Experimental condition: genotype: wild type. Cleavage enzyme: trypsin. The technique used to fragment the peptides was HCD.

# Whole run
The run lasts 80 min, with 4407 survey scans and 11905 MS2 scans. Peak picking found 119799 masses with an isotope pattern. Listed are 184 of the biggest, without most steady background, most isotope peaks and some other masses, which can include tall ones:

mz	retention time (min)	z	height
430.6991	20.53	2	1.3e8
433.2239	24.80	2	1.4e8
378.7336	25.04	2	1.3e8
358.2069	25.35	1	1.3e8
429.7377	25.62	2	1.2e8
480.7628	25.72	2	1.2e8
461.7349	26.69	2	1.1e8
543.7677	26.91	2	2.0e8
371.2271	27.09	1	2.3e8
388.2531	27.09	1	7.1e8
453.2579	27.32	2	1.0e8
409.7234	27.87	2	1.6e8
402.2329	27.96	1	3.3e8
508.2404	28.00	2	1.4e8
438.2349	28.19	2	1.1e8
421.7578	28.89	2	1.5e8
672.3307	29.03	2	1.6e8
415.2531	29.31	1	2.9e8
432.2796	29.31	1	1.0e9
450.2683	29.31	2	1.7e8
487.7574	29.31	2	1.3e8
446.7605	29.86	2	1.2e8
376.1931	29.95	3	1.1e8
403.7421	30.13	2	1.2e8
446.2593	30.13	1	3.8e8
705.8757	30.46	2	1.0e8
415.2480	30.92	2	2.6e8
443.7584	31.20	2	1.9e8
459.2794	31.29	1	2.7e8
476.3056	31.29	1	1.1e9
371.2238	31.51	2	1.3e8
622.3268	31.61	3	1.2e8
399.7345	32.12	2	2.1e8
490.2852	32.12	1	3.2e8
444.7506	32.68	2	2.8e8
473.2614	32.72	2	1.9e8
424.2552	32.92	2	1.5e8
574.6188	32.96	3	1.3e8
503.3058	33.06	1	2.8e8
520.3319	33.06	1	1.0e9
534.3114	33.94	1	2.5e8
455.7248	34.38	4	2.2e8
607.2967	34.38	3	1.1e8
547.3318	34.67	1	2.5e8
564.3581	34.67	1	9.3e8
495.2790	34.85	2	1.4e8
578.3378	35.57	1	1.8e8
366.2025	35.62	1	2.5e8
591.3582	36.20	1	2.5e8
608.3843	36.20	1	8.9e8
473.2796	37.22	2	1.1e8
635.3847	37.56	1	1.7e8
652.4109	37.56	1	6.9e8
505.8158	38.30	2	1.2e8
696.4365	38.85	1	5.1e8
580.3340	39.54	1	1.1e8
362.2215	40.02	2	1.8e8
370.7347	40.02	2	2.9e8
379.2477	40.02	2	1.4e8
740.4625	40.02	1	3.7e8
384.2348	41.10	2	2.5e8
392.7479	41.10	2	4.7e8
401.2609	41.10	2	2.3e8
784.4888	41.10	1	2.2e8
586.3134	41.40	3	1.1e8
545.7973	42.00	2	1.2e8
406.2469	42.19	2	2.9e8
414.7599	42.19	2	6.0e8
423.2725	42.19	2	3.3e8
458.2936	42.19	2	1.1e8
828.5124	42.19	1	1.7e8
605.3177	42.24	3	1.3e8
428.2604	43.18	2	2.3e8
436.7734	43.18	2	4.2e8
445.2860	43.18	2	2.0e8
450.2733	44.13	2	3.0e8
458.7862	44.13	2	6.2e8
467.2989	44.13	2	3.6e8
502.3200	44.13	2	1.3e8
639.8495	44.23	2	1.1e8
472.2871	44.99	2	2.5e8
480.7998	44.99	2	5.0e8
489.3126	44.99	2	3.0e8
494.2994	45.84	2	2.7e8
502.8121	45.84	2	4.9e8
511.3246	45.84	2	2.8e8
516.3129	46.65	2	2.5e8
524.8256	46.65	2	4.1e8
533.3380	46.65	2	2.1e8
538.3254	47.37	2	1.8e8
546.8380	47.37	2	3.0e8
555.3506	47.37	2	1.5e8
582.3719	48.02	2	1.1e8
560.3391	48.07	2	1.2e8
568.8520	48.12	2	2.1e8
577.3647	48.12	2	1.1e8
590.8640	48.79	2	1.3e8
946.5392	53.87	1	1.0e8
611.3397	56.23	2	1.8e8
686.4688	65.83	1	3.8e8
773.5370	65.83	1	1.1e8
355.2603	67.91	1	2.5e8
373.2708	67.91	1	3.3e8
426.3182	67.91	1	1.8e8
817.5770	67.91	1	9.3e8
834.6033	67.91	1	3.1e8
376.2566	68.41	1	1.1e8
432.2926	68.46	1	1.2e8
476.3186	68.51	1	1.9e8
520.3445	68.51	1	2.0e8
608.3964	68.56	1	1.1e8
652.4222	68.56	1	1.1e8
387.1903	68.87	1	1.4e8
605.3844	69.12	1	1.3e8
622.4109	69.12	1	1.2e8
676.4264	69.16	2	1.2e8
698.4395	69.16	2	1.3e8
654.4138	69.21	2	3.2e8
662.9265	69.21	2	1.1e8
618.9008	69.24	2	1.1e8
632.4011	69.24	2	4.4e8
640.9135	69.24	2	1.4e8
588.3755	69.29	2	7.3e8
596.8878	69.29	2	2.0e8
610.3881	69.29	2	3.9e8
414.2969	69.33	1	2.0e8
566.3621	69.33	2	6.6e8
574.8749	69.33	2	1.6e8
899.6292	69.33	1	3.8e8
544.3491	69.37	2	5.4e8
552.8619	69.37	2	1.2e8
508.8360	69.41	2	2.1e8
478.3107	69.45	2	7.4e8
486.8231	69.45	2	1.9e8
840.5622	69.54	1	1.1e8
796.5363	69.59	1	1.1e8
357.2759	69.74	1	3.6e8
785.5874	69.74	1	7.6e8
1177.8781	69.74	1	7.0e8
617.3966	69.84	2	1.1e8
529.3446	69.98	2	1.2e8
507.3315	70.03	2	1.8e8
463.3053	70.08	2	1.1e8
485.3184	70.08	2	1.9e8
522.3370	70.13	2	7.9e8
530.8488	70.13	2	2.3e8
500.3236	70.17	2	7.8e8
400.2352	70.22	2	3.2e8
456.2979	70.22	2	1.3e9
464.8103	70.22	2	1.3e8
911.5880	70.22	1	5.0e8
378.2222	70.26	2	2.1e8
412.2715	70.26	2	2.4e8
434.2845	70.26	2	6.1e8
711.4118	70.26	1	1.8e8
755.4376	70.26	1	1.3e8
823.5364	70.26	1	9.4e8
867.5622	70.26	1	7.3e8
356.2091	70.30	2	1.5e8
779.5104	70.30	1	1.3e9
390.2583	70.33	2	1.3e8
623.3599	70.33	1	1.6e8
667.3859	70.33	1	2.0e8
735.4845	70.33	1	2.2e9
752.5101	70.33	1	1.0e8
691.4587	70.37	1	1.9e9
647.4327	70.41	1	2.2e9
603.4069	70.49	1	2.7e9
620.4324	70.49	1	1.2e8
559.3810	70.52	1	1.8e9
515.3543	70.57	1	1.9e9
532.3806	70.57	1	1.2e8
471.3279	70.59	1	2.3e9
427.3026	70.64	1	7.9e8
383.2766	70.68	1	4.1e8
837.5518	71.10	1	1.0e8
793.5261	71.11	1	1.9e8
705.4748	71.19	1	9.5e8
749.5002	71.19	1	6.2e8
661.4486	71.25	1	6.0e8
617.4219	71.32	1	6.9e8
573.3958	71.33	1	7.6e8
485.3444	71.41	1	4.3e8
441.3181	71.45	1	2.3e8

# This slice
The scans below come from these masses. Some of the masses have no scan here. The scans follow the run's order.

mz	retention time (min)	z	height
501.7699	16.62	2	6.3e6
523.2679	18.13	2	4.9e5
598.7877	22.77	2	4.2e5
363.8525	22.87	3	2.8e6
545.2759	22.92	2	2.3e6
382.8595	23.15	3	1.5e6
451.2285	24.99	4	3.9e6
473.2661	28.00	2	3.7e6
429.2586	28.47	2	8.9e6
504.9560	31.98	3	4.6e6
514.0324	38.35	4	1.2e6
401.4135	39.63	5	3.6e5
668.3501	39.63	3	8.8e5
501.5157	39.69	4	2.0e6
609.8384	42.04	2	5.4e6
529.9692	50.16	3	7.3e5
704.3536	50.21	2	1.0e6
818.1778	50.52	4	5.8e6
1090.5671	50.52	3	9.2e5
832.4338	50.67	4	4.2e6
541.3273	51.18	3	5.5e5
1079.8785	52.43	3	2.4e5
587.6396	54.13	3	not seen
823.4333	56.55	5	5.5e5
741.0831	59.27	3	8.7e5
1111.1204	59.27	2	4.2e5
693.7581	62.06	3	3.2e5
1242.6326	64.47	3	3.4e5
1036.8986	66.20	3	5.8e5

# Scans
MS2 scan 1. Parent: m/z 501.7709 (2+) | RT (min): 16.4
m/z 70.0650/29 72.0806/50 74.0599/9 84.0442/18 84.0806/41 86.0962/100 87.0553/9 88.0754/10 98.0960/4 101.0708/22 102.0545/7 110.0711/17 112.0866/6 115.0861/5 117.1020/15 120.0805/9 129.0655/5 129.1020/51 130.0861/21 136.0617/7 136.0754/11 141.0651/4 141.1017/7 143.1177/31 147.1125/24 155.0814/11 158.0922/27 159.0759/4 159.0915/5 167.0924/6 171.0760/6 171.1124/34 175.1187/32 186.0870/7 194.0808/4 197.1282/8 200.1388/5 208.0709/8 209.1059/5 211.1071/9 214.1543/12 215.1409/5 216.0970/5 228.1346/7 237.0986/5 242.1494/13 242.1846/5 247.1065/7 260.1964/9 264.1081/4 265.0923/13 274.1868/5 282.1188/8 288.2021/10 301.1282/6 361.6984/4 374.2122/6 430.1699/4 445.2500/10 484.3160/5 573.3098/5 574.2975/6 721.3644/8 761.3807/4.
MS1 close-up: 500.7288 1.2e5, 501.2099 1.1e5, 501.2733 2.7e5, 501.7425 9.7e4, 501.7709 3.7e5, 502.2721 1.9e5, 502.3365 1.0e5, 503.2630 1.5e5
Ions assigned:
y1 +R 175.1187
y3 +AQ 374.2122
y4 +A 445.2500
y5 +Q 573.3098
y7 +ST 761.3807
b2 +IG 171.1124
b3 +A 242.1494
y1-NH3 158.0922
a2 143.1177
a3 214.1543
GAS internal 216.0970
immonium T 74.0599
immonium Q-NH3 84.0442
immonium L/I 86.0962
immonium Q 101.0708
immonium R-NH3 112.0866
Hits:
* IGASTQAAQR: very high, 99%

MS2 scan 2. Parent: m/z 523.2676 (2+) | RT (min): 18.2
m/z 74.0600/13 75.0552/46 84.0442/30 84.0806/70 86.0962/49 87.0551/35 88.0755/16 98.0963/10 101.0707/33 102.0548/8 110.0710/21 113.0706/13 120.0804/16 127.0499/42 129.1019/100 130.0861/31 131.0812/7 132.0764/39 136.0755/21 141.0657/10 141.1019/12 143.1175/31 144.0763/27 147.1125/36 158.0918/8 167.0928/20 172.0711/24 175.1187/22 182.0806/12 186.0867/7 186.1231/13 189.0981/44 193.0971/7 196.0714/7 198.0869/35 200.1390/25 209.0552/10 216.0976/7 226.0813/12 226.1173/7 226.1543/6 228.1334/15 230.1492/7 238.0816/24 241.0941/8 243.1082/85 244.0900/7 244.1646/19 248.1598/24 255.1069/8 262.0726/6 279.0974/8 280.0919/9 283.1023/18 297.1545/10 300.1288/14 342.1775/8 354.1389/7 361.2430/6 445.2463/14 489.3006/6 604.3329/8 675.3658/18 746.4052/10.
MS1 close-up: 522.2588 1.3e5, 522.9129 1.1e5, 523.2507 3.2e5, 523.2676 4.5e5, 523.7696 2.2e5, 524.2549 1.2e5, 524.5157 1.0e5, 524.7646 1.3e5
Ions assigned:
y1 +K 147.1125
y2 +T 248.1598
y3 +I 361.2430
y4 +Q 489.3006
y5 +D 604.3329
y6 +A 675.3658
y7 +A 746.4052
b1 +(+57.02)-N 172.0711
b2 +Q 300.1288
y1-H2O 129.1019
y1-NH3 130.0861
y2-H2O 230.1492
b2-NH3 283.1023
b3-NH3 354.1389
a1 144.0763
immonium T 74.0600
immonium Q-NH3 84.0442
immonium K-NH3 84.0806
immonium L/I 86.0962
immonium N 87.0551
immonium Q 101.0707
Hits:
* (+57.02)-NQAADQITK: high, 85%

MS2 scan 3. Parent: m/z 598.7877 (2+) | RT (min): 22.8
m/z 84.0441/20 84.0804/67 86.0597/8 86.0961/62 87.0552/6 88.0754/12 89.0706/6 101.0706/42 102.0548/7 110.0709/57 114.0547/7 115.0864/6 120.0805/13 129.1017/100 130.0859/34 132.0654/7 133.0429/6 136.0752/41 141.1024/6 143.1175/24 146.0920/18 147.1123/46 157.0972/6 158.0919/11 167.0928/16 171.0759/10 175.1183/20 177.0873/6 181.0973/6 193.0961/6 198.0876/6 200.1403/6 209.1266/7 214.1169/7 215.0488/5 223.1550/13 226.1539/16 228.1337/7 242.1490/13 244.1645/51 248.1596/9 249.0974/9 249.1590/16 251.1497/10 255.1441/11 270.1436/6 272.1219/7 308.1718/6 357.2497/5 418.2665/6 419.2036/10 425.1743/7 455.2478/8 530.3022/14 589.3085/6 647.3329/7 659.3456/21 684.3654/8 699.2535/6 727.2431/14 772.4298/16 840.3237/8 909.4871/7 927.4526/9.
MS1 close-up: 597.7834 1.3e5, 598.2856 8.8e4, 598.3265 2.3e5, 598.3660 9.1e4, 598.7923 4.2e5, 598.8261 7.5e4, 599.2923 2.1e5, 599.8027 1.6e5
Ions assigned:
y1 +K 147.1123
y2 +P 244.1645
y3 +I 357.2497
b6 727.2431
b7 +I 840.3237
y1-H2O 129.1017
y1-NH3 130.0859
y2-H2O 226.1539
a1 101.0706
a6 699.2535
GHI internal 308.1718
immonium E-H2O 84.0441
immonium K-NH3 84.0804
immonium L/I 86.0961
immonium E 102.0548
immonium H 110.0709
immonium C(cam) 133.0429
Hits:
* (+57.02)-AC(+57.02)DEGHIIPK: very low, 35%

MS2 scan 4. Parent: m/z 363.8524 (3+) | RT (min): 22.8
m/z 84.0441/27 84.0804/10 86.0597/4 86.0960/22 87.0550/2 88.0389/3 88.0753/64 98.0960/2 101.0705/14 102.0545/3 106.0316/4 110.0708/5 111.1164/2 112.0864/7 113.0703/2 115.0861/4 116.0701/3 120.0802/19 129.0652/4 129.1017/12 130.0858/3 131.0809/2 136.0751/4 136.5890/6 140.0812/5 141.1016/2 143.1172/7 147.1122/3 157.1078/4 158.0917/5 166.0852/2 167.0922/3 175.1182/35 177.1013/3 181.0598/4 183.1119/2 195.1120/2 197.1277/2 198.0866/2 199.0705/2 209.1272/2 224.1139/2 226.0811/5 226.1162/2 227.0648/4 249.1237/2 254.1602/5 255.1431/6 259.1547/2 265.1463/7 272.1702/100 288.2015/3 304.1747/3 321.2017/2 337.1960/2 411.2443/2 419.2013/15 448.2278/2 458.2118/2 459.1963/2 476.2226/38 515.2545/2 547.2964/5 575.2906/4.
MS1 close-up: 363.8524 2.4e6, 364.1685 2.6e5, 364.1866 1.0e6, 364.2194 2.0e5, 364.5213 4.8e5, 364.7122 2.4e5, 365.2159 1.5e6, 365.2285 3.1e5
Ions assigned:
y1 +R 175.1182
y2 +P 272.1702
y2^2 136.5890
y4 +QD 515.2545
b2 +RF 304.1747
b3 +D 419.2013
b4 +G 476.2226
b5 +V 575.2906
y1-H2O 157.1078
y1-NH3 158.0917
y2-H2O 254.1602
y2-NH3 255.1431
y4-H2O^2 249.1237
b4-NH3 459.1963
a4 448.2278
a5 547.2964
immonium Q-NH3 84.0441
immonium D 88.0389
immonium Q 101.0705
immonium R-NH3 112.0864
immonium F 120.0802
Hits:
* RFDGVQDPR: very high, 99%

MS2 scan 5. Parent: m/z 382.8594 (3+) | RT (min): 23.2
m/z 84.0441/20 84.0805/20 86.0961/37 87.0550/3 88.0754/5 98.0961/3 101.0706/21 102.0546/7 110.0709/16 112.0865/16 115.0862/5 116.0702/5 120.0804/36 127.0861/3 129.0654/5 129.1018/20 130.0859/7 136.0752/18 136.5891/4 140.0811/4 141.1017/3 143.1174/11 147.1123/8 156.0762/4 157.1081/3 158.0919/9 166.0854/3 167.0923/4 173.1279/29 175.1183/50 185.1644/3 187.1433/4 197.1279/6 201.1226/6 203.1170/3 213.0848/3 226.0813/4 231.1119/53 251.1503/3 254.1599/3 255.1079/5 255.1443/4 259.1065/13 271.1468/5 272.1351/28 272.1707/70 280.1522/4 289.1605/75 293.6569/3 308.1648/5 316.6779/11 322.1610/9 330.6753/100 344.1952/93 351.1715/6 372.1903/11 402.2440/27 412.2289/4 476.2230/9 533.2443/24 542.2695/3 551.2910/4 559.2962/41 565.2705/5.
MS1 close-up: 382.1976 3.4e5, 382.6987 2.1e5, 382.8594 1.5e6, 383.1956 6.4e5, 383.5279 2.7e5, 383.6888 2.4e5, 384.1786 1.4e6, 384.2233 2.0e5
Ions assigned:
y1 +R 175.1183
y2 +P 272.1707
y2^2 136.5891
b3 +(+57.02)-RFD 476.2230
b4 +G 533.2443
y1-H2O 157.1081
y1-NH3 158.0919
y2-H2O 254.1599
y2-NH3 255.1443
immonium Q-NH3 84.0441
immonium Q 101.0706
immonium R-NH3 112.0865
immonium F 120.0804
Hits:
* (+57.02)-RFDGVQDPR: very low, 25%
* RFD(+57.02)GVQDPR: very low, 5%

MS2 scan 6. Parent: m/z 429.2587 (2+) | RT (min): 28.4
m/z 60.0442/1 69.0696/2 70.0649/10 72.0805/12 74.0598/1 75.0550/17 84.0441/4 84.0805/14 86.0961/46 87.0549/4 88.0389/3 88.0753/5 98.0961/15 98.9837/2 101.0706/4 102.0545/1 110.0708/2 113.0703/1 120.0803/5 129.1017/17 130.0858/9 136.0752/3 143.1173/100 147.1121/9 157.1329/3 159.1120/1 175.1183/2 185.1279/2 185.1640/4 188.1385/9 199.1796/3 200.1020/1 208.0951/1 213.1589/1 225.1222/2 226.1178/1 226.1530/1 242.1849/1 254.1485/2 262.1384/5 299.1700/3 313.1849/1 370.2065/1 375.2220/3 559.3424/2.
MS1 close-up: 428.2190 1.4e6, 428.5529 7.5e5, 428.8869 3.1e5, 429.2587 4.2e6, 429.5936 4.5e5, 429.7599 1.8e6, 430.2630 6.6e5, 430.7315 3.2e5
Ions assigned:
y1 +K 147.1121
y2 +D 262.1384
y3 +L 375.2220
y5 +AL 559.3424
b2 +(+57.02)-IQ 299.1700
b3 +A 370.2065
y1-H2O 129.1017
y1-NH3 130.0858
a1 143.1173
AL-CO internal 157.1329
AL internal 185.1279
QA internal 200.1020
QAL internal 313.1849
immonium Q-NH3 84.0441
immonium K-NH3 84.0805
immonium L/I 86.0961
immonium D 88.0389
immonium Q 101.0706
Hits:
* (+57.02)-IQALLDK: low, 60%

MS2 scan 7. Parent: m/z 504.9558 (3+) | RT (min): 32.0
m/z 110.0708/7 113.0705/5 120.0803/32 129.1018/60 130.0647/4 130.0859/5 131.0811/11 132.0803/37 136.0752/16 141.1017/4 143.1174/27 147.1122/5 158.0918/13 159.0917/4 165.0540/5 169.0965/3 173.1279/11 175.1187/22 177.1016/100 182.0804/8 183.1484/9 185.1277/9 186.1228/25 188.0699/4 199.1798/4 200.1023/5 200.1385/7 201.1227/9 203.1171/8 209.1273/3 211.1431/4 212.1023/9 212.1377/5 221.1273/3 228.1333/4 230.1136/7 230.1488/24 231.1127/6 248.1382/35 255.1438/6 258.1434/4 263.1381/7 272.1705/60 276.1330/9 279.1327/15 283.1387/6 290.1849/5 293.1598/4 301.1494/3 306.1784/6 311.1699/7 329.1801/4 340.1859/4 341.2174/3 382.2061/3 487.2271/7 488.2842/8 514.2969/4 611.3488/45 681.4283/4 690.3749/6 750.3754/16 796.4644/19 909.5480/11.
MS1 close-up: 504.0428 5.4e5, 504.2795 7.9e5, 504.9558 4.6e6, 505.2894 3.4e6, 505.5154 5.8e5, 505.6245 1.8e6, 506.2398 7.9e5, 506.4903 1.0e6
Ions assigned:
y1 +R 175.1187
y2 +P 272.1705
y4 +IE 514.2969
y5 +P 611.3488
y5^2 306.1784
y7 +GK 796.4644
y8 +I 909.5480
b2 +(+57.02)-FA 276.1330
y1-NH3 158.0918
y2-NH3 255.1438
b4-H2O 487.2271
a1 177.1016
a2 248.1382
TV-CO internal 173.1279
PI-CO internal 183.1484
GK internal 186.1228
AQ internal 200.1023
TV internal 201.1227
PI internal 211.1431
QT-H2O internal 212.1023
QT internal 230.1136
AQT-H2O internal 283.1387
AQT internal 301.1494
QTV-H2O internal 311.1699
QTV internal 329.1801
PIE internal 340.1859
immonium F 120.0803
Hits:
* (+57.02)-FAQTVIGKPIEPR: moderate, 70%

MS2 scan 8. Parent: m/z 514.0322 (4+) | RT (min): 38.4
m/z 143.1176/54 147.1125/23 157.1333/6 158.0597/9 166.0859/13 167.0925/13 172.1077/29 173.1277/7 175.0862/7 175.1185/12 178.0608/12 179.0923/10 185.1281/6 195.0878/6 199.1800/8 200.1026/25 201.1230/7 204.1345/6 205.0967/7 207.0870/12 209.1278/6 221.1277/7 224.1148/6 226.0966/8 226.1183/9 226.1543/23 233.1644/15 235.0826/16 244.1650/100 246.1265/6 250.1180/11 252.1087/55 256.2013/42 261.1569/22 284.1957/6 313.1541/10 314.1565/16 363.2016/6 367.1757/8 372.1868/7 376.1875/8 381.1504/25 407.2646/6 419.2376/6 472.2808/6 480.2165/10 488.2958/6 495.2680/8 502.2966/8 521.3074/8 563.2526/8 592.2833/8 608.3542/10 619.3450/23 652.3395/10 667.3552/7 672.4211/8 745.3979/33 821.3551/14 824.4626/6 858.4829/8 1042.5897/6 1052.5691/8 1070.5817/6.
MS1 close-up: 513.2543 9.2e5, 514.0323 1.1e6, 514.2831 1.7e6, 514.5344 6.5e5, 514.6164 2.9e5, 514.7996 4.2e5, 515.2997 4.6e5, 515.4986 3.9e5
Ions assigned:
y1 +K 147.1125
y2 +P 244.1650
y4 +LD 472.2808
y5 +F 619.3450
b2 +(+57.02)-GH 252.1087
b3 +E 381.1504
b4 +V 480.2165
y2-H2O 226.1543
y9-H2O^2 495.2680
b5-H2O 563.2526
b12-H2O^2 652.3395
a2 224.1148
FLD internal 376.1875
Hits:
* (+57.02)-GHEVTVLRPSTSIFLDPK: very low, 25%
* GH(+57.02)EVTVLRPSTSIFLDPK: very low, 10%

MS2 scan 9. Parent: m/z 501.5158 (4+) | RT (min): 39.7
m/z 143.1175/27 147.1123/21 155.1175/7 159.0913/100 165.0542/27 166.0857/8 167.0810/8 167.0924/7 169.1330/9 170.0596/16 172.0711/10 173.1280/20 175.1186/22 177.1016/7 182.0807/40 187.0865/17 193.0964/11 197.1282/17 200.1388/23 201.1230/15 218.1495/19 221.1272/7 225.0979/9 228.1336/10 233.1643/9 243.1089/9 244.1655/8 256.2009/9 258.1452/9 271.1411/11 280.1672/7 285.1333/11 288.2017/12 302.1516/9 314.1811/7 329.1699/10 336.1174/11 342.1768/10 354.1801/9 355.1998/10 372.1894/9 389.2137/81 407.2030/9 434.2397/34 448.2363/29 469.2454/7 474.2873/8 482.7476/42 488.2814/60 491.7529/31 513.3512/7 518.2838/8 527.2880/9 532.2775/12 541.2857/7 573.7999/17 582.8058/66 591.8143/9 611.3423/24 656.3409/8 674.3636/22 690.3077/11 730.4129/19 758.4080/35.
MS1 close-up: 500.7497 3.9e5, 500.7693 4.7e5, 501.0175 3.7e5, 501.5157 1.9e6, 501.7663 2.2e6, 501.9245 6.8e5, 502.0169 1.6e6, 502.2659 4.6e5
Ions assigned:
y1 +K 147.1123
y2 +A 218.1495
y4 +GN 389.2137
y5 +V 488.2814
y6 +W 674.3636
b5 611.3423
b6 +F 758.4080
b7^2 +H 448.2363
b8^2 +S 491.7529
b9^2 +V 541.2857
b10^2 +T 591.8143
y2-H2O 200.1388
y2-NH3 201.1230
y3-H2O 314.1811
y4-NH3 372.1894
y6-NH3^2 329.1699
b8-H2O^2 482.7476
b9-H2O^2 532.2775
b10-H2O^2 582.8058
b11-H2O^2 656.3409
a6 730.4129
GN internal 172.0711
HS internal 225.0979
GNA internal 243.1089
VGN internal 271.1411
HF internal 285.1333
VGNA internal 342.1768
immonium W 159.0913
Hits:
* GRFLHFHSVTFWVGNAK: very high, 99%

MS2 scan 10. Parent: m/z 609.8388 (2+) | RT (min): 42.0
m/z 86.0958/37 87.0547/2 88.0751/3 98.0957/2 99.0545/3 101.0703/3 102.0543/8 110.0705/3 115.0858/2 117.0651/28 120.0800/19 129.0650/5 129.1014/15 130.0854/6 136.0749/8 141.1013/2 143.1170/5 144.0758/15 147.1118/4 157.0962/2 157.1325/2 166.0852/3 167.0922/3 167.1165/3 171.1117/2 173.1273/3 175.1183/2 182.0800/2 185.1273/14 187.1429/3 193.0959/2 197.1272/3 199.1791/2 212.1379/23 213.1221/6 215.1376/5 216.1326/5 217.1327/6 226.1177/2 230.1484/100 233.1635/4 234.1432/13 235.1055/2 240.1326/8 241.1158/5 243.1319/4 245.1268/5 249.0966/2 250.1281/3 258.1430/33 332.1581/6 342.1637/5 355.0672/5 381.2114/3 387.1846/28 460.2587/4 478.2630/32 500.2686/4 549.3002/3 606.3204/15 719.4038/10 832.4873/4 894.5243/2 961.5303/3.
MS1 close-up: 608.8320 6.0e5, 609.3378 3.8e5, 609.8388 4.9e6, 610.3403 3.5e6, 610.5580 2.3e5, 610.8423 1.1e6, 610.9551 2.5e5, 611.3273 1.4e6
Ions assigned:
y1 +K 147.1118
y2 +S 234.1432
y3 +F 381.2114
y4 +P 478.2630
y5 +A 549.3002
y6 +G 606.3204
y7 +I 719.4038
y8 +I 832.4873
y9 +E 961.5303
b2 +(+57.02)-SL 258.1430
b3 +E 387.1846
b4 +I 500.2686
y1-H2O 129.1014
y1-NH3 130.0854
y2-H2O 216.1326
b2-H2O 240.1326
a1 117.0651
a2 230.1484
GA-CO internal 101.0703
GA internal 129.0650
IG-CO internal 143.1170
IG internal 171.1117
LE-CO internal 215.1376
PF-CO internal 217.1327
GAP internal 226.1177
FS internal 235.1055
LE internal 243.1319
PF internal 245.1268
PFS internal 332.1581
immonium L/I 86.0958
immonium E 102.0543
immonium F 120.0800
Hits:
* (+57.02)-SLEIIGAPFSK: moderate, 70%

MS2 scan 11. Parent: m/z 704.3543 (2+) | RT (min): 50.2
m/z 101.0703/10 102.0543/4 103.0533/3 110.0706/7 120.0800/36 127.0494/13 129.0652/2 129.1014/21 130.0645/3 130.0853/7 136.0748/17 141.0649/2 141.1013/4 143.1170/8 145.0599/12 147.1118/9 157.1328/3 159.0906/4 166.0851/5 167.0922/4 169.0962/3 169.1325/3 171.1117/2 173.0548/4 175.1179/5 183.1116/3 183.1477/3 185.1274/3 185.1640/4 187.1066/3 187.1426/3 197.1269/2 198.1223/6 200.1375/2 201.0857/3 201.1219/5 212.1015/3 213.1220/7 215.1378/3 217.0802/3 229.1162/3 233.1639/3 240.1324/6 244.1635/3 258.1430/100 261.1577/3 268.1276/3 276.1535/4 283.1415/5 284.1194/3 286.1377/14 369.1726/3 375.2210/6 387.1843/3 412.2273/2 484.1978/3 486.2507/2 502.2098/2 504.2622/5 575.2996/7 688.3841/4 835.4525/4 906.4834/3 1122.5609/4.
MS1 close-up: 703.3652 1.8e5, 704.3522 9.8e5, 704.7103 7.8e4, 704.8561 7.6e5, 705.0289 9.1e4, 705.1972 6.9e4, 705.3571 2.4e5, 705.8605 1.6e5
Ions assigned:
y1 +K 147.1118
y2 +E 276.1535
y3 +V 375.2210
y4 +E 504.2622
y5 +A 575.2996
y6 +L 688.3841
y7 +F 835.4525
y8 +A 906.4834
y10 +TD 1122.5609
b1 +(+57.02)-D 173.0548
b2 +L 286.1377
b3 +T 387.1843
b4 +D 502.2098
y1-H2O 129.1014
y1-NH3 130.0853
y4-H2O 486.2507
b2-H2O 268.1276
b3-H2O 369.1726
b4-H2O 484.1978
a1 145.0599
a2 258.1430
LA-CO internal 157.1328
LA internal 185.1274
LT-CO internal 187.1426
LT-H2O internal 197.1269
AE internal 201.0857
EV-CO internal 201.1219
LT internal 215.1378
TD internal 217.0802
EV internal 229.1162
FL-CO internal 233.1639
FL internal 261.1577
immonium E 102.0543
immonium F 120.0800
Hits:
* (+57.02)-DLTDAFLAEVEK: high, 85%

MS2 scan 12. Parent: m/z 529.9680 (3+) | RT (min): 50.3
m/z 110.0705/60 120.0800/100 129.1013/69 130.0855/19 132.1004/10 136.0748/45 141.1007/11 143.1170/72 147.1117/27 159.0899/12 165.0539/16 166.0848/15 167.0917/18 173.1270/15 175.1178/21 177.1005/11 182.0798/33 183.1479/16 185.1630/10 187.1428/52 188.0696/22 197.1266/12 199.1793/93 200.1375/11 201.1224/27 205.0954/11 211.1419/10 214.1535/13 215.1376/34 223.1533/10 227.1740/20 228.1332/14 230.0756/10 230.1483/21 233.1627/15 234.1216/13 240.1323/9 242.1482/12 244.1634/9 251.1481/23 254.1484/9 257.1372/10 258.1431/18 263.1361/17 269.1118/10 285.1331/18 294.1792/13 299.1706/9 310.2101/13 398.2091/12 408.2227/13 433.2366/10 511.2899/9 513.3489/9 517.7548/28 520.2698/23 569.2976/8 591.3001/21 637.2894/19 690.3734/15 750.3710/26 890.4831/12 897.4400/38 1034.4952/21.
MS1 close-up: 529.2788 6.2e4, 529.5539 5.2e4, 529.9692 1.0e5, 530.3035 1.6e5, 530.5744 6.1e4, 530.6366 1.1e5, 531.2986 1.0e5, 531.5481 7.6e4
Ions assigned:
y1 +K 147.1117
y2 +F 294.1792
y3 +N 408.2227
y5 +ND 637.2894
y6 +I 750.3710
y7 +F 897.4400
y8 +H 1034.4952
y8^2 517.7548
b2 +LL 227.1740
y1-H2O 129.1013
y1-NH3 130.0855
b3-H2O 310.2101
a2 199.1793
immonium H 110.0705
immonium F 120.0800
Hits:
* LLTIIHFINDNFK: very high, 99%

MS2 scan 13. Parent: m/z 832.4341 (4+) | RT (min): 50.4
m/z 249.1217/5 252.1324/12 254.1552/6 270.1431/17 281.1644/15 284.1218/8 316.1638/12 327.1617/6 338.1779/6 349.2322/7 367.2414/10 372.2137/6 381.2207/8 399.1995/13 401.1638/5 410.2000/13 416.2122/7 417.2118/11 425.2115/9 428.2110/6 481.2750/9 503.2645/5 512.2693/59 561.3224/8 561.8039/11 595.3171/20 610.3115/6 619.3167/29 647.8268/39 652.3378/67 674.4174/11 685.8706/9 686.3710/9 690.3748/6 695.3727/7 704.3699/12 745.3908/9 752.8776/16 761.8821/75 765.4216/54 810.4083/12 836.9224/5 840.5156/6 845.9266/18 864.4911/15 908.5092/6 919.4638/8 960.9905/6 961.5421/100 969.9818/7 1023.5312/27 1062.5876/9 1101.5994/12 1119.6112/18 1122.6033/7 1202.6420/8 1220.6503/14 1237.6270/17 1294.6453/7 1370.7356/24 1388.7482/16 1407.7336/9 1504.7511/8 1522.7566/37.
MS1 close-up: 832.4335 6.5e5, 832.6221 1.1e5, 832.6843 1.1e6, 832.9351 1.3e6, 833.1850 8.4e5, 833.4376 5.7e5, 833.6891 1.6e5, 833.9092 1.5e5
Ions assigned:
y2 +YR 338.1779
y3 +S 425.2115
y5 +GL 595.3171
y6 +G 652.3378
y7 +L 765.4216
y8 +V 864.4911
y9 +P 961.5421
y9^2 481.2750
y10 +T 1062.5876
y11 +G 1119.6112
y12 +T 1220.6503
y14 +PA 1388.7482
b3 +RPI 367.2414
b4 +H(+57.02) 561.3224
b4^2 281.1644
b6^2 +LS 381.2207
b7 +F 908.5092
b8 +D 1023.5312
b8^2 512.2693
b9 +V 1122.6033
b9^2 561.8039
b10 +D 1237.6270
b10^2 619.3167
b11 +G 1294.6453
b11^2 647.8268
b12 +L 1407.7336
b12^2 704.3699
b13 +D 1522.7566
b13^2 761.8821
b14^2 +P 810.4083
b15^2 +A 845.9266
b16^2 +F 919.4638
b17^2 +T 969.9818
y11-H2O 1101.5994
y12-H2O 1202.6420
y14-H2O 1370.7356
y14-H2O^2 685.8706
b3-H2O 349.2322
b6-H2O^2 372.2137
b8-H2O^2 503.2645
b10-H2O^2 610.3115
b13-H2O 1504.7511
b13-H2O^2 752.8776
b15-H2O^2 836.9224
FT internal 249.1217
TPA-H2O internal 252.1324
TPA internal 270.1431
DPA internal 284.1218
PAF internal 316.1638
PATG internal 327.1617
DGLD internal 401.1638
PAFT internal 417.2118
PATGT internal 428.2110
y14-H2O^2 iso1 686.3710
Hits:
* RPIH(+57.02)LSFDVDGLDPAFTPATGTPVLGGLSYR: moderate, 65%
* (+57.02)-RPIHLSFDVDGLDPAFTPATGTPVLGGLSYR: very low, 25%

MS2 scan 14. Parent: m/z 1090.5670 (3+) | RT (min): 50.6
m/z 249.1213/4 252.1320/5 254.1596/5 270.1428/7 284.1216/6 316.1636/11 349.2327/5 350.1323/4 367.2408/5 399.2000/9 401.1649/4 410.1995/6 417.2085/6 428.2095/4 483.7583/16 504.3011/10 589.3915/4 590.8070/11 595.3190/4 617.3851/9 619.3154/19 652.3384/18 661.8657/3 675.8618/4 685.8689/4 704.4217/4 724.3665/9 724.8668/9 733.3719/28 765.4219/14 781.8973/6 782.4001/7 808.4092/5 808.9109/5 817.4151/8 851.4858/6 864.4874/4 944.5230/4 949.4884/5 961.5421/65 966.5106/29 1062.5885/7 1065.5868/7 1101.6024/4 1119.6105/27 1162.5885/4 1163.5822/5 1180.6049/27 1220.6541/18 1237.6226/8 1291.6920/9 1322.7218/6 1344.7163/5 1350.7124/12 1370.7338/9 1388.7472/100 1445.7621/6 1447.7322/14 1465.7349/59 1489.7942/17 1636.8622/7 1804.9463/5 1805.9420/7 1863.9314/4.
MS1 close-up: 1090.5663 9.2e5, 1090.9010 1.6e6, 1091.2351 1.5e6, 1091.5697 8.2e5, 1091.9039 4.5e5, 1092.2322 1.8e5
Ions assigned:
y5 595.3190
y6 +G 652.3384
y7 +L 765.4219
y8 +V 864.4874
y9 +P 961.5421
y10 +T 1062.5885
y11 +G 1119.6105
y12 +T 1220.6541
y13 +A 1291.6920
y14 +P 1388.7472
y15 +T 1489.7942
y16 +F 1636.8622
y18 +PA 1804.9463
b2 +RP 254.1596
b3 +I 367.2408
b4 +H 504.3011
b5 +L 617.3851
b6 +S 704.4217
b7 +F 851.4858
b8 +D 966.5106
b8^2 483.7583
b9 +V 1065.5868
b10 +D 1180.6049
b10^2 590.8070
b11 +G 1237.6226
b11^2 619.3154
b12 +L 1350.7124
b12^2 675.8618
b13 +D 1465.7349
b13^2 733.3719
b14^2 +P 781.8973
b15^2 +A 817.4151
y9-NH3 944.5230
y11-H2O 1101.6024
y14-H2O 1370.7338
y14-H2O^2 685.8689
b3-H2O 349.2327
b8-NH3 949.4884
b10-H2O 1162.5885
b10-NH3 1163.5822
b13-H2O 1447.7322
b13-H2O^2 724.3665
b15-H2O^2 808.4092
b17-H2O 1863.9314
a5 589.3915
a12 1322.7218
FT internal 249.1213
TPA-H2O internal 252.1320
TPA internal 270.1428
DPA internal 284.1216
PAF internal 316.1636
SFD internal 350.1323
DGLD internal 401.1649
PAFT internal 417.2085
PATGT internal 428.2095
b13-H2O^2 iso1 724.8668
b14^2 iso1 782.4001
b15-H2O^2 iso1 808.9109
y18 iso1 1805.9420
Hits:
* RPIHLSFDVDGLDPAFTPATGTPVLGGLSYR: very high, 99%

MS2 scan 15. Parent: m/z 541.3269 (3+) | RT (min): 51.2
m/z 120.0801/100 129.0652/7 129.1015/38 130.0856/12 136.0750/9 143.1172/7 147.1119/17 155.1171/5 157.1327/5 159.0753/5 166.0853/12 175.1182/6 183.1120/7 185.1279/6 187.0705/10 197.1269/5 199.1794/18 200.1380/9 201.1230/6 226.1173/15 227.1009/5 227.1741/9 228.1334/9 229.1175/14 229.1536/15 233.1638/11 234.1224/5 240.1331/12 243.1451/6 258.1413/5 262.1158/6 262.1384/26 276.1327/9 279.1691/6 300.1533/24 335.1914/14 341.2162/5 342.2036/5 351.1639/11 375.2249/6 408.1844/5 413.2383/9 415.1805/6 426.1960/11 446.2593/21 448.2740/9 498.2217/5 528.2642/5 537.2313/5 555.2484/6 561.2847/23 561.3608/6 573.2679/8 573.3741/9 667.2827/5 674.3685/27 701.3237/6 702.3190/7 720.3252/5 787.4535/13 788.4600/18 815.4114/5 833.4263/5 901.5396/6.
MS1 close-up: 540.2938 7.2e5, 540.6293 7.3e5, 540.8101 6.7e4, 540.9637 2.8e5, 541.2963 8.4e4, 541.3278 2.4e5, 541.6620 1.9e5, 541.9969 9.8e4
Ions assigned:
y1 +K 147.1119
y3 +ST 335.1914
y4 +L 448.2740
y5 +L 561.3608
b5 573.3741
y1-H2O 129.1015
y1-NH3 130.0856
INL internal 341.2162
immonium F 120.0801
Hits:
* KFLIAFNINLLSTK: moderate, 80%
* KFLLAFNINLLSTK: very low, 10%

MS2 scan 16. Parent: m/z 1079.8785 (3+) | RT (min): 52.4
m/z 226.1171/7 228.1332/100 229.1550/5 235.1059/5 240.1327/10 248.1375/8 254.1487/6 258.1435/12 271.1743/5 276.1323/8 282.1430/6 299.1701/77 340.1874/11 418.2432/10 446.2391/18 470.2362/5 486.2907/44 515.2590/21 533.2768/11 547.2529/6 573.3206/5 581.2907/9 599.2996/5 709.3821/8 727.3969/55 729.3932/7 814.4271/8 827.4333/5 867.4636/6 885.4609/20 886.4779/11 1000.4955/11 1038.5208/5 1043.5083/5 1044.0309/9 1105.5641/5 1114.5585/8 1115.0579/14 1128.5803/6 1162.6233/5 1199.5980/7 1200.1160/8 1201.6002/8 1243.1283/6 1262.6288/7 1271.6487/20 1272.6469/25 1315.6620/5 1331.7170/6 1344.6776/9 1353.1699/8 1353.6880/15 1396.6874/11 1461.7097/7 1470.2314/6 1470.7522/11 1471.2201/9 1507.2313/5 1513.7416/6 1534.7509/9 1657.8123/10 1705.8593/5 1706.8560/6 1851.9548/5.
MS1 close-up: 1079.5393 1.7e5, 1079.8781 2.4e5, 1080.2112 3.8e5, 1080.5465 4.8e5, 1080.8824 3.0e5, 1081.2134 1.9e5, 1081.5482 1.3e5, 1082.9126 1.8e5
Ions assigned:
y4 486.2907
y5 +S 573.3206
y7 +PG 727.3969
y8 +S 814.4271
y9 +A 885.4609
y10 +D 1000.4955
y11 +K 1128.5803
y17 1851.9548
y21^2 1114.5585
y24^2 +SGL 1243.1283
y25^2 +G 1271.6487
y26^2 +Y 1353.1699
y27^2 +S 1396.6874
y28^2 +F 1470.2314
b2 +(+57.02)-IG 228.1332
b3 +A 299.1701
b4 +F 446.2391
b5 +S 533.2768
y2-H2O 258.1435
y7-H2O 709.3821
y9-H2O 867.4636
y12-H2O^2 599.2996
y21-H2O^2 1105.5641
y25-H2O^2 1262.6288
y26-NH3^2 1344.6776
y28-NH3^2 1461.7097
b5-H2O 515.2590
a3 271.1743
a4 418.2432
FS internal 235.1059
GAF internal 276.1323
PLE internal 340.1874
PGSPLE internal 581.2907
y21^2 iso1 1115.0579
Hits:
* (+57.02)-IGAFSYGSGLAASFFSFRVSKDASPGSPLEK: moderate, 75%

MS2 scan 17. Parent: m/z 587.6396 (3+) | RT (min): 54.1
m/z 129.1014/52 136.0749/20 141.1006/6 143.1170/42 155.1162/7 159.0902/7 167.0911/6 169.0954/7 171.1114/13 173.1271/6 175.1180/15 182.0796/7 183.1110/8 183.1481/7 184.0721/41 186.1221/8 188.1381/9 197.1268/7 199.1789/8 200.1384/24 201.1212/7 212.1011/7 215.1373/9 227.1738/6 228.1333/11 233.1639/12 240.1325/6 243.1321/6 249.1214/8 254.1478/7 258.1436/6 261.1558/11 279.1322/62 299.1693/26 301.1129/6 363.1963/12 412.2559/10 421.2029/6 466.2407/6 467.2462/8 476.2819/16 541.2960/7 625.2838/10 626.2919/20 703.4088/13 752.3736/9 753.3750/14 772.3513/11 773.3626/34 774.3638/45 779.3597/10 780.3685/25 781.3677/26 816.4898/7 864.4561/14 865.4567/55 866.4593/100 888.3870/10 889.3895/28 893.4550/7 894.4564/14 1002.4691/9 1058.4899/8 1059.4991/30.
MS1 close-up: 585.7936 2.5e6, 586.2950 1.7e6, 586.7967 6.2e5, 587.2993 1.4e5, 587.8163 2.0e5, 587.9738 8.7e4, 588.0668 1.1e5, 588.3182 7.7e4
Ions assigned: none
Hits: no reliable match

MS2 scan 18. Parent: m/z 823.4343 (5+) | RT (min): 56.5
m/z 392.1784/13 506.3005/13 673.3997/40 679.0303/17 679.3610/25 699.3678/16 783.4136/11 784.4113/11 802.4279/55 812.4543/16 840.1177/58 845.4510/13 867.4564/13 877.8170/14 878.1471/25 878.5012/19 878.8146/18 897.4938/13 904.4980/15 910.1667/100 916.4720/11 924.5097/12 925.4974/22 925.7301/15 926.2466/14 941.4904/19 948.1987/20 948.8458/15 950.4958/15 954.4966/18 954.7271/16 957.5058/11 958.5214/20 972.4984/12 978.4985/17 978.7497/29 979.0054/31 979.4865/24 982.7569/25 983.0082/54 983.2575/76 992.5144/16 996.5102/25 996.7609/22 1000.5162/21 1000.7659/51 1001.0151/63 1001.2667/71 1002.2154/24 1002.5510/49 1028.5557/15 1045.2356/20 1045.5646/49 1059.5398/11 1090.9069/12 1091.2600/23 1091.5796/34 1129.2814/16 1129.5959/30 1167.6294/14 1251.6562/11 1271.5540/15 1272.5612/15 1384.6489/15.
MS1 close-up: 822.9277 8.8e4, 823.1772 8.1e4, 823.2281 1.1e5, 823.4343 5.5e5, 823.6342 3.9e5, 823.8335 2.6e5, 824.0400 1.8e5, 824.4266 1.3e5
Ions assigned:
y6 673.3997
y8 +GD 845.4510
y9 +L 958.5214
y18^3 679.0303
y21^3 +LAE 783.4136
y22^3 +G 802.4279
y23^3 +L 840.1177
y24^3 +I 877.8170
y25^3 +P 910.1667
y27^3 +YL 1002.2154
y28^3 +E 1045.2356
y29^3 +H 1090.9069
b11 1271.5540
b12 +L 1384.6489
y9-NH3 941.4904
y18^3 iso1 679.3610
y24^3 iso1 878.1471
y27^3 iso1 1002.5510
y28^3 iso1 1045.5646
b11 iso1 1272.5612
Hits:
* IANDNSLNHEYLPILGLAEFRSC(+57.02)ASRLVLGDNSLAIR picked at isotope +1: high, 90%

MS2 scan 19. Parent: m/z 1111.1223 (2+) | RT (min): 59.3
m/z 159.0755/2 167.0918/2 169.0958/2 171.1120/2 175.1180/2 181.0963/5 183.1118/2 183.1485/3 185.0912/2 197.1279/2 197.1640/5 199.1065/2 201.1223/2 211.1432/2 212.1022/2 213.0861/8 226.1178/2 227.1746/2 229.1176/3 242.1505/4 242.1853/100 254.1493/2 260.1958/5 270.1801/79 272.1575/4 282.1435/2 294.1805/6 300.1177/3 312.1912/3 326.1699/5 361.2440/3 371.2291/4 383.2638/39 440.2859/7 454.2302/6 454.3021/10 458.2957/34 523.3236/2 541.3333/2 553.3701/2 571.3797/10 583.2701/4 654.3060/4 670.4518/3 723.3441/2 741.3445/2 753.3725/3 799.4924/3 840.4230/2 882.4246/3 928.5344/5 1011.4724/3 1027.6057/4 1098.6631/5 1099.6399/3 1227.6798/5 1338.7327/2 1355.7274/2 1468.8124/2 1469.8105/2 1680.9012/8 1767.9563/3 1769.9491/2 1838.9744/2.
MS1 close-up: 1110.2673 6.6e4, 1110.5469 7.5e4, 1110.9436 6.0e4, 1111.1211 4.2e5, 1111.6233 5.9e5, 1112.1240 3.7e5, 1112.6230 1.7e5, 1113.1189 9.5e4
Ions assigned:
y2 +LK 260.1958
y3 +T 361.2440
y4 +P 458.2957
y5 +L 571.3797
y6 +V 670.4518
y7 +E 799.4924
y8 +E 928.5344
y9 +V 1027.6057
y11 +EA 1227.6798
y12 +Q 1355.7274
y13 +L 1468.8124
y15 +PD 1680.9012
y17 +AS 1838.9744
b2 +(+57.02)-VL 270.1801
b3 +L 383.2638
b4 +A 454.3021
b5 +S 541.3333
y4-H2O 440.2859
y5-H2O 553.3701
b5-H2O 523.3236
a2 242.1853
AS internal 159.0755
AV internal 171.1120
PT-H2O internal 181.0963
LP-CO internal 183.1485
SP internal 185.0912
PT internal 199.1065
DL-CO internal 201.1223
LP internal 211.1432
PD internal 213.0861
LL internal 227.1746
DL internal 229.1176
LQ internal 242.1505
LAS-H2O internal 254.1493
LAS internal 272.1575
LPT-H2O internal 294.1805
SPD internal 300.1177
LPT internal 312.1912
PDL internal 326.1699
PDLQ internal 454.2302
PDLQE internal 583.2701
PDLQEA internal 654.3060
y13 iso1 1469.8105
Hits:
* (+57.02)-VLLASPDLQEAVEEVLPTLK: moderate, 75%

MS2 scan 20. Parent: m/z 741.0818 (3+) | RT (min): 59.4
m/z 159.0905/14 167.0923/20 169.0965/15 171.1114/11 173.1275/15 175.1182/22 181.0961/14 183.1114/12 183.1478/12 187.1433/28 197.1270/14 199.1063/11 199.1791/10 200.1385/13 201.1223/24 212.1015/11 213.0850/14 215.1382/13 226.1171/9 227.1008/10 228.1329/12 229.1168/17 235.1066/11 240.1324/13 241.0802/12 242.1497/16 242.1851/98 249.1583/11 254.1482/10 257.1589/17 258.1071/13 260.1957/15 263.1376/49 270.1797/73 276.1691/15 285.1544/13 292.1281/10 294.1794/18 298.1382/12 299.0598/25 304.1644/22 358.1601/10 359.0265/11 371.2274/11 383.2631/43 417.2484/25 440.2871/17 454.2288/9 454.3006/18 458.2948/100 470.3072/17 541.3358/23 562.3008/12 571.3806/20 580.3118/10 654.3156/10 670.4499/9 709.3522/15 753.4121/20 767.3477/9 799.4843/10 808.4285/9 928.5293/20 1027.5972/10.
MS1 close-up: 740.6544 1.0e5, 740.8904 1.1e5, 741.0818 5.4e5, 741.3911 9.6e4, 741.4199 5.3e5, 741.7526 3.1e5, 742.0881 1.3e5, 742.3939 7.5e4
Ions assigned:
y2 +LK 260.1957
y4 +PT 458.2948
y5 +L 571.3806
y6 +V 670.4499
y7 +E 799.4843
y8 +E 928.5293
y9 +V 1027.5972
b2 +(+57.02)-VL 270.1797
b3 +L 383.2631
b4 +A 454.3006
b5 +S 541.3358
b7 +PD 753.4121
y4-H2O 440.2871
a2 242.1851
VEE internal 358.1601
PDLQ internal 454.2288
Hits:
* (+57.02)-VLLASPDLQEAVEEVLPTLK: moderate, 75%

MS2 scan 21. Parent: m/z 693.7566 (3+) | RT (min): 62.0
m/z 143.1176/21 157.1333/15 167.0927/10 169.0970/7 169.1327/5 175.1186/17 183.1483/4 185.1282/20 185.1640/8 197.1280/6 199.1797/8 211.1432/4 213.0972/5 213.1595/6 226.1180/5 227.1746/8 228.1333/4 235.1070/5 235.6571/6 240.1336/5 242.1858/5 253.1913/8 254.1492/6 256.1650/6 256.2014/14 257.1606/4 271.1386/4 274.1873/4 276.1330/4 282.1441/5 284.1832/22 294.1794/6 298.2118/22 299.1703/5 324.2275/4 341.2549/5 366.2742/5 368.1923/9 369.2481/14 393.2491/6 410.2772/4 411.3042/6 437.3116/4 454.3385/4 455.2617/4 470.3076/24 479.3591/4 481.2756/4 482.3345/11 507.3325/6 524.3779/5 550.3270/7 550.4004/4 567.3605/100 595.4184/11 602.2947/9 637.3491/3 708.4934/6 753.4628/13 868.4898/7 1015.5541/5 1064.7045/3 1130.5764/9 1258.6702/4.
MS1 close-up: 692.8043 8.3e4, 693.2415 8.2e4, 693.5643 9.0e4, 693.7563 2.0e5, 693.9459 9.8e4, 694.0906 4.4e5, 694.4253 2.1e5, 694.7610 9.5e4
Ions assigned:
y1 +R 175.1186
y2 +V 274.1873
y4 +PV 470.3076
y4^2 235.6571
y5 +P 567.3605
y5^2 284.1832
y7 +SV 753.4628
y8 +D 868.4898
y9 +F 1015.5541
y10 +D 1130.5764
y11 +K 1258.6702
b2 +AL 185.1282
b3 +L 298.2118
b4 +A 369.2481
b5 +L 482.3345
b6 +L 595.4184
b7 +L 708.4934
b10 +LKD 1064.7045
y2-NH3 257.1606
y5-NH3 550.3270
a2 157.1333
a4 341.2549
a5 454.3385
VP-CO internal 169.1327
VP internal 197.1280
LL-CO internal 199.1797
LL internal 227.1746
LK internal 242.1858
VPP internal 294.1794
VPPV internal 393.2491
Hits:
* ALLALLLLKDFDSVPPVVR: very high, 99%

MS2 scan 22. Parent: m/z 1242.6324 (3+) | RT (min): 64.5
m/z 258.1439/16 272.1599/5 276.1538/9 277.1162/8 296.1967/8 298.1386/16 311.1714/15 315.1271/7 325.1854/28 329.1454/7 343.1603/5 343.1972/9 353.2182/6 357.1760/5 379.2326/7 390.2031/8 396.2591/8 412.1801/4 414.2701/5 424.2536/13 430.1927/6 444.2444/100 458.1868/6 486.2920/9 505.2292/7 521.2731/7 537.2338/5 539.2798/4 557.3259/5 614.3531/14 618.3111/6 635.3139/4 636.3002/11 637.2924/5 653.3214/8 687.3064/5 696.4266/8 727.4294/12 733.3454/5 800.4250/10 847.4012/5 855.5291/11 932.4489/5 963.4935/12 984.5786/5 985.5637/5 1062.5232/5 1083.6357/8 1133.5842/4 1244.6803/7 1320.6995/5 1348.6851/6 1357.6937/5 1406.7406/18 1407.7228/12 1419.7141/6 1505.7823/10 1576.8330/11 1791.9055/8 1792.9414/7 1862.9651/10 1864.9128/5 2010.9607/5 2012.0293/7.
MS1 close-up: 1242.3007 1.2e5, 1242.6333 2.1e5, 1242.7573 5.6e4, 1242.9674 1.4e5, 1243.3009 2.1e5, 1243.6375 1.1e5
Ions assigned:
y2 +EK 276.1538
y4 +PA 444.2444
y5 +I 557.3259
y6 +G 614.3531
y7 +L 727.4294
y8 +K 855.5291
y9 +E 984.5786
y10 +V 1083.6357
y12 +YC(+57.02) 1406.7406
y13 +V 1505.7823
y14 +A 1576.8330
y16 +SQ 1791.9055
y17 +A 1862.9651
b4 343.1972
y2-H2O 258.1439
y24-NH3^2 1348.6851
b4-H2O 325.1854
b5-H2O 424.2536
b6-NH3 539.2798
b7-H2O 653.3214
GLT internal 272.1599
FE internal 277.1162
PAE internal 298.1386
NEA internal 315.1271
VND internal 329.1454
NDI internal 343.1603
EIN internal 357.1760
IFE internal 390.2031
TVND internal 430.1927
NDID internal 458.1868
DIFE internal 505.2292
Hits:
* AGLTVNDIDIFEINEAFASQAVYC(+57.02)VEKLGIPAEK picked at isotope +1: high, 85%

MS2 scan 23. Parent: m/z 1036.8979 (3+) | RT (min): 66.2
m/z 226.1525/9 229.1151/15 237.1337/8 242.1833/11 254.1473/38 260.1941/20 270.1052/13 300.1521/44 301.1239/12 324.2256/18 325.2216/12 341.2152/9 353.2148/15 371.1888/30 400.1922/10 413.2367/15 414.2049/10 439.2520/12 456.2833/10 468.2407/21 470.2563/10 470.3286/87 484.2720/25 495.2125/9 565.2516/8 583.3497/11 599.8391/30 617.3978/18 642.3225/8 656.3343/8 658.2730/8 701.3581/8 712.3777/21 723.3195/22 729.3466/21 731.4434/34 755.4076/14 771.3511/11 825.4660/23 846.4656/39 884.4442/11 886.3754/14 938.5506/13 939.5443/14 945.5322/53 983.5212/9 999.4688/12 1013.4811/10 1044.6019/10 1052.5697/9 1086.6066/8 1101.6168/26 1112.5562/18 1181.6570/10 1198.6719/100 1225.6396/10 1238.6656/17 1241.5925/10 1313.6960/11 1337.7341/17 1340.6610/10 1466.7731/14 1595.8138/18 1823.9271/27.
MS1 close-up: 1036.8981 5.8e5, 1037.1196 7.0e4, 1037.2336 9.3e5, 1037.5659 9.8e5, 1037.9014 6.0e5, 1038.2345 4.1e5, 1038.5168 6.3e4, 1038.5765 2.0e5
Ions assigned:
y21^2 1198.6719
b3 +AVE 300.1521
b4 +I 413.2367
b7 +LAD 712.3777
b8 +I 825.4660
b9 +I 938.5506
Hits:
* AVEILADIIQNSTLGEAEIERERGVILR picked at isotope +1: very low, 35%
* AVEILADIIQN(+0.98)STLGEAEIERERGVILR: very low, 15%
* AVEILADIIQ(+0.98)NSTLGEAEIERERGVILR: very low, 5%

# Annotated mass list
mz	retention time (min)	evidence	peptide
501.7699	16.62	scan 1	IGASTQAAQR
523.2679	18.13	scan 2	(+57.02)-NQAADQITK
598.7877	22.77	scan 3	(+57.02)-AC(+57.02)DEGHIIPK (only a guess)
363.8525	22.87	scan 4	RFDGVQDPR
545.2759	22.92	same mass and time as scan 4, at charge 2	RFDGVQDPR
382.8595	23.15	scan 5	(+57.02)-RFDGVQDPR (only a guess)
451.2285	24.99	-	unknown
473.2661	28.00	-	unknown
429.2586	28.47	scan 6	(+57.02)-IQALLDK (uncertain)
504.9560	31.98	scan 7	(+57.02)-FAQTVIGKPIEPR (uncertain)
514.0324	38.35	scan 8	(+57.02)-GHEVTVLRPSTSIFLDPK (only a guess)
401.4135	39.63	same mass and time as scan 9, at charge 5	GRFLHFHSVTFWVGNAK
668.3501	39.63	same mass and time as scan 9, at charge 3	GRFLHFHSVTFWVGNAK
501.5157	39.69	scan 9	GRFLHFHSVTFWVGNAK
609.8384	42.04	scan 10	(+57.02)-SLEIIGAPFSK (uncertain)
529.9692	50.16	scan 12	LLTIIHFINDNFK
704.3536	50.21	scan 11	(+57.02)-DLTDAFLAEVEK
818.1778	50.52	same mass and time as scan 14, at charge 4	RPIHLSFDVDGLDPAFTPATGTPVLGGLSYR
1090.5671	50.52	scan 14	RPIHLSFDVDGLDPAFTPATGTPVLGGLSYR
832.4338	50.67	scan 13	RPIH(+57.02)LSFDVDGLDPAFTPATGTPVLGGLSYR (site uncertain)
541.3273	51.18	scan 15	KFLIAFNINLLSTK (I or L uncertain)
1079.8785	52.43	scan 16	(+57.02)-IGAFSYGSGLAASFFSFRVSKDASPGSPLEK (uncertain)
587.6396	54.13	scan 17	unknown
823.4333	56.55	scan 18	IANDNSLNHEYLPILGLAEFRSC(+57.02)ASRLVLGDNSLAIR picked at isotope +1
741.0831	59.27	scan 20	(+57.02)-VLLASPDLQEAVEEVLPTLK (uncertain)
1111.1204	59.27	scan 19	(+57.02)-VLLASPDLQEAVEEVLPTLK (uncertain)
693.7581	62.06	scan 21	ALLALLLLKDFDSVPPVVR
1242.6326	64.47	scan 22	AGLTVNDIDIFEINEAFASQAVYC(+57.02)VEKLGIPAEK picked at isotope +1
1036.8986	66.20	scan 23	AVEILADIIQNSTLGEAEIERERGVILR picked at isotope +1 (only a guess)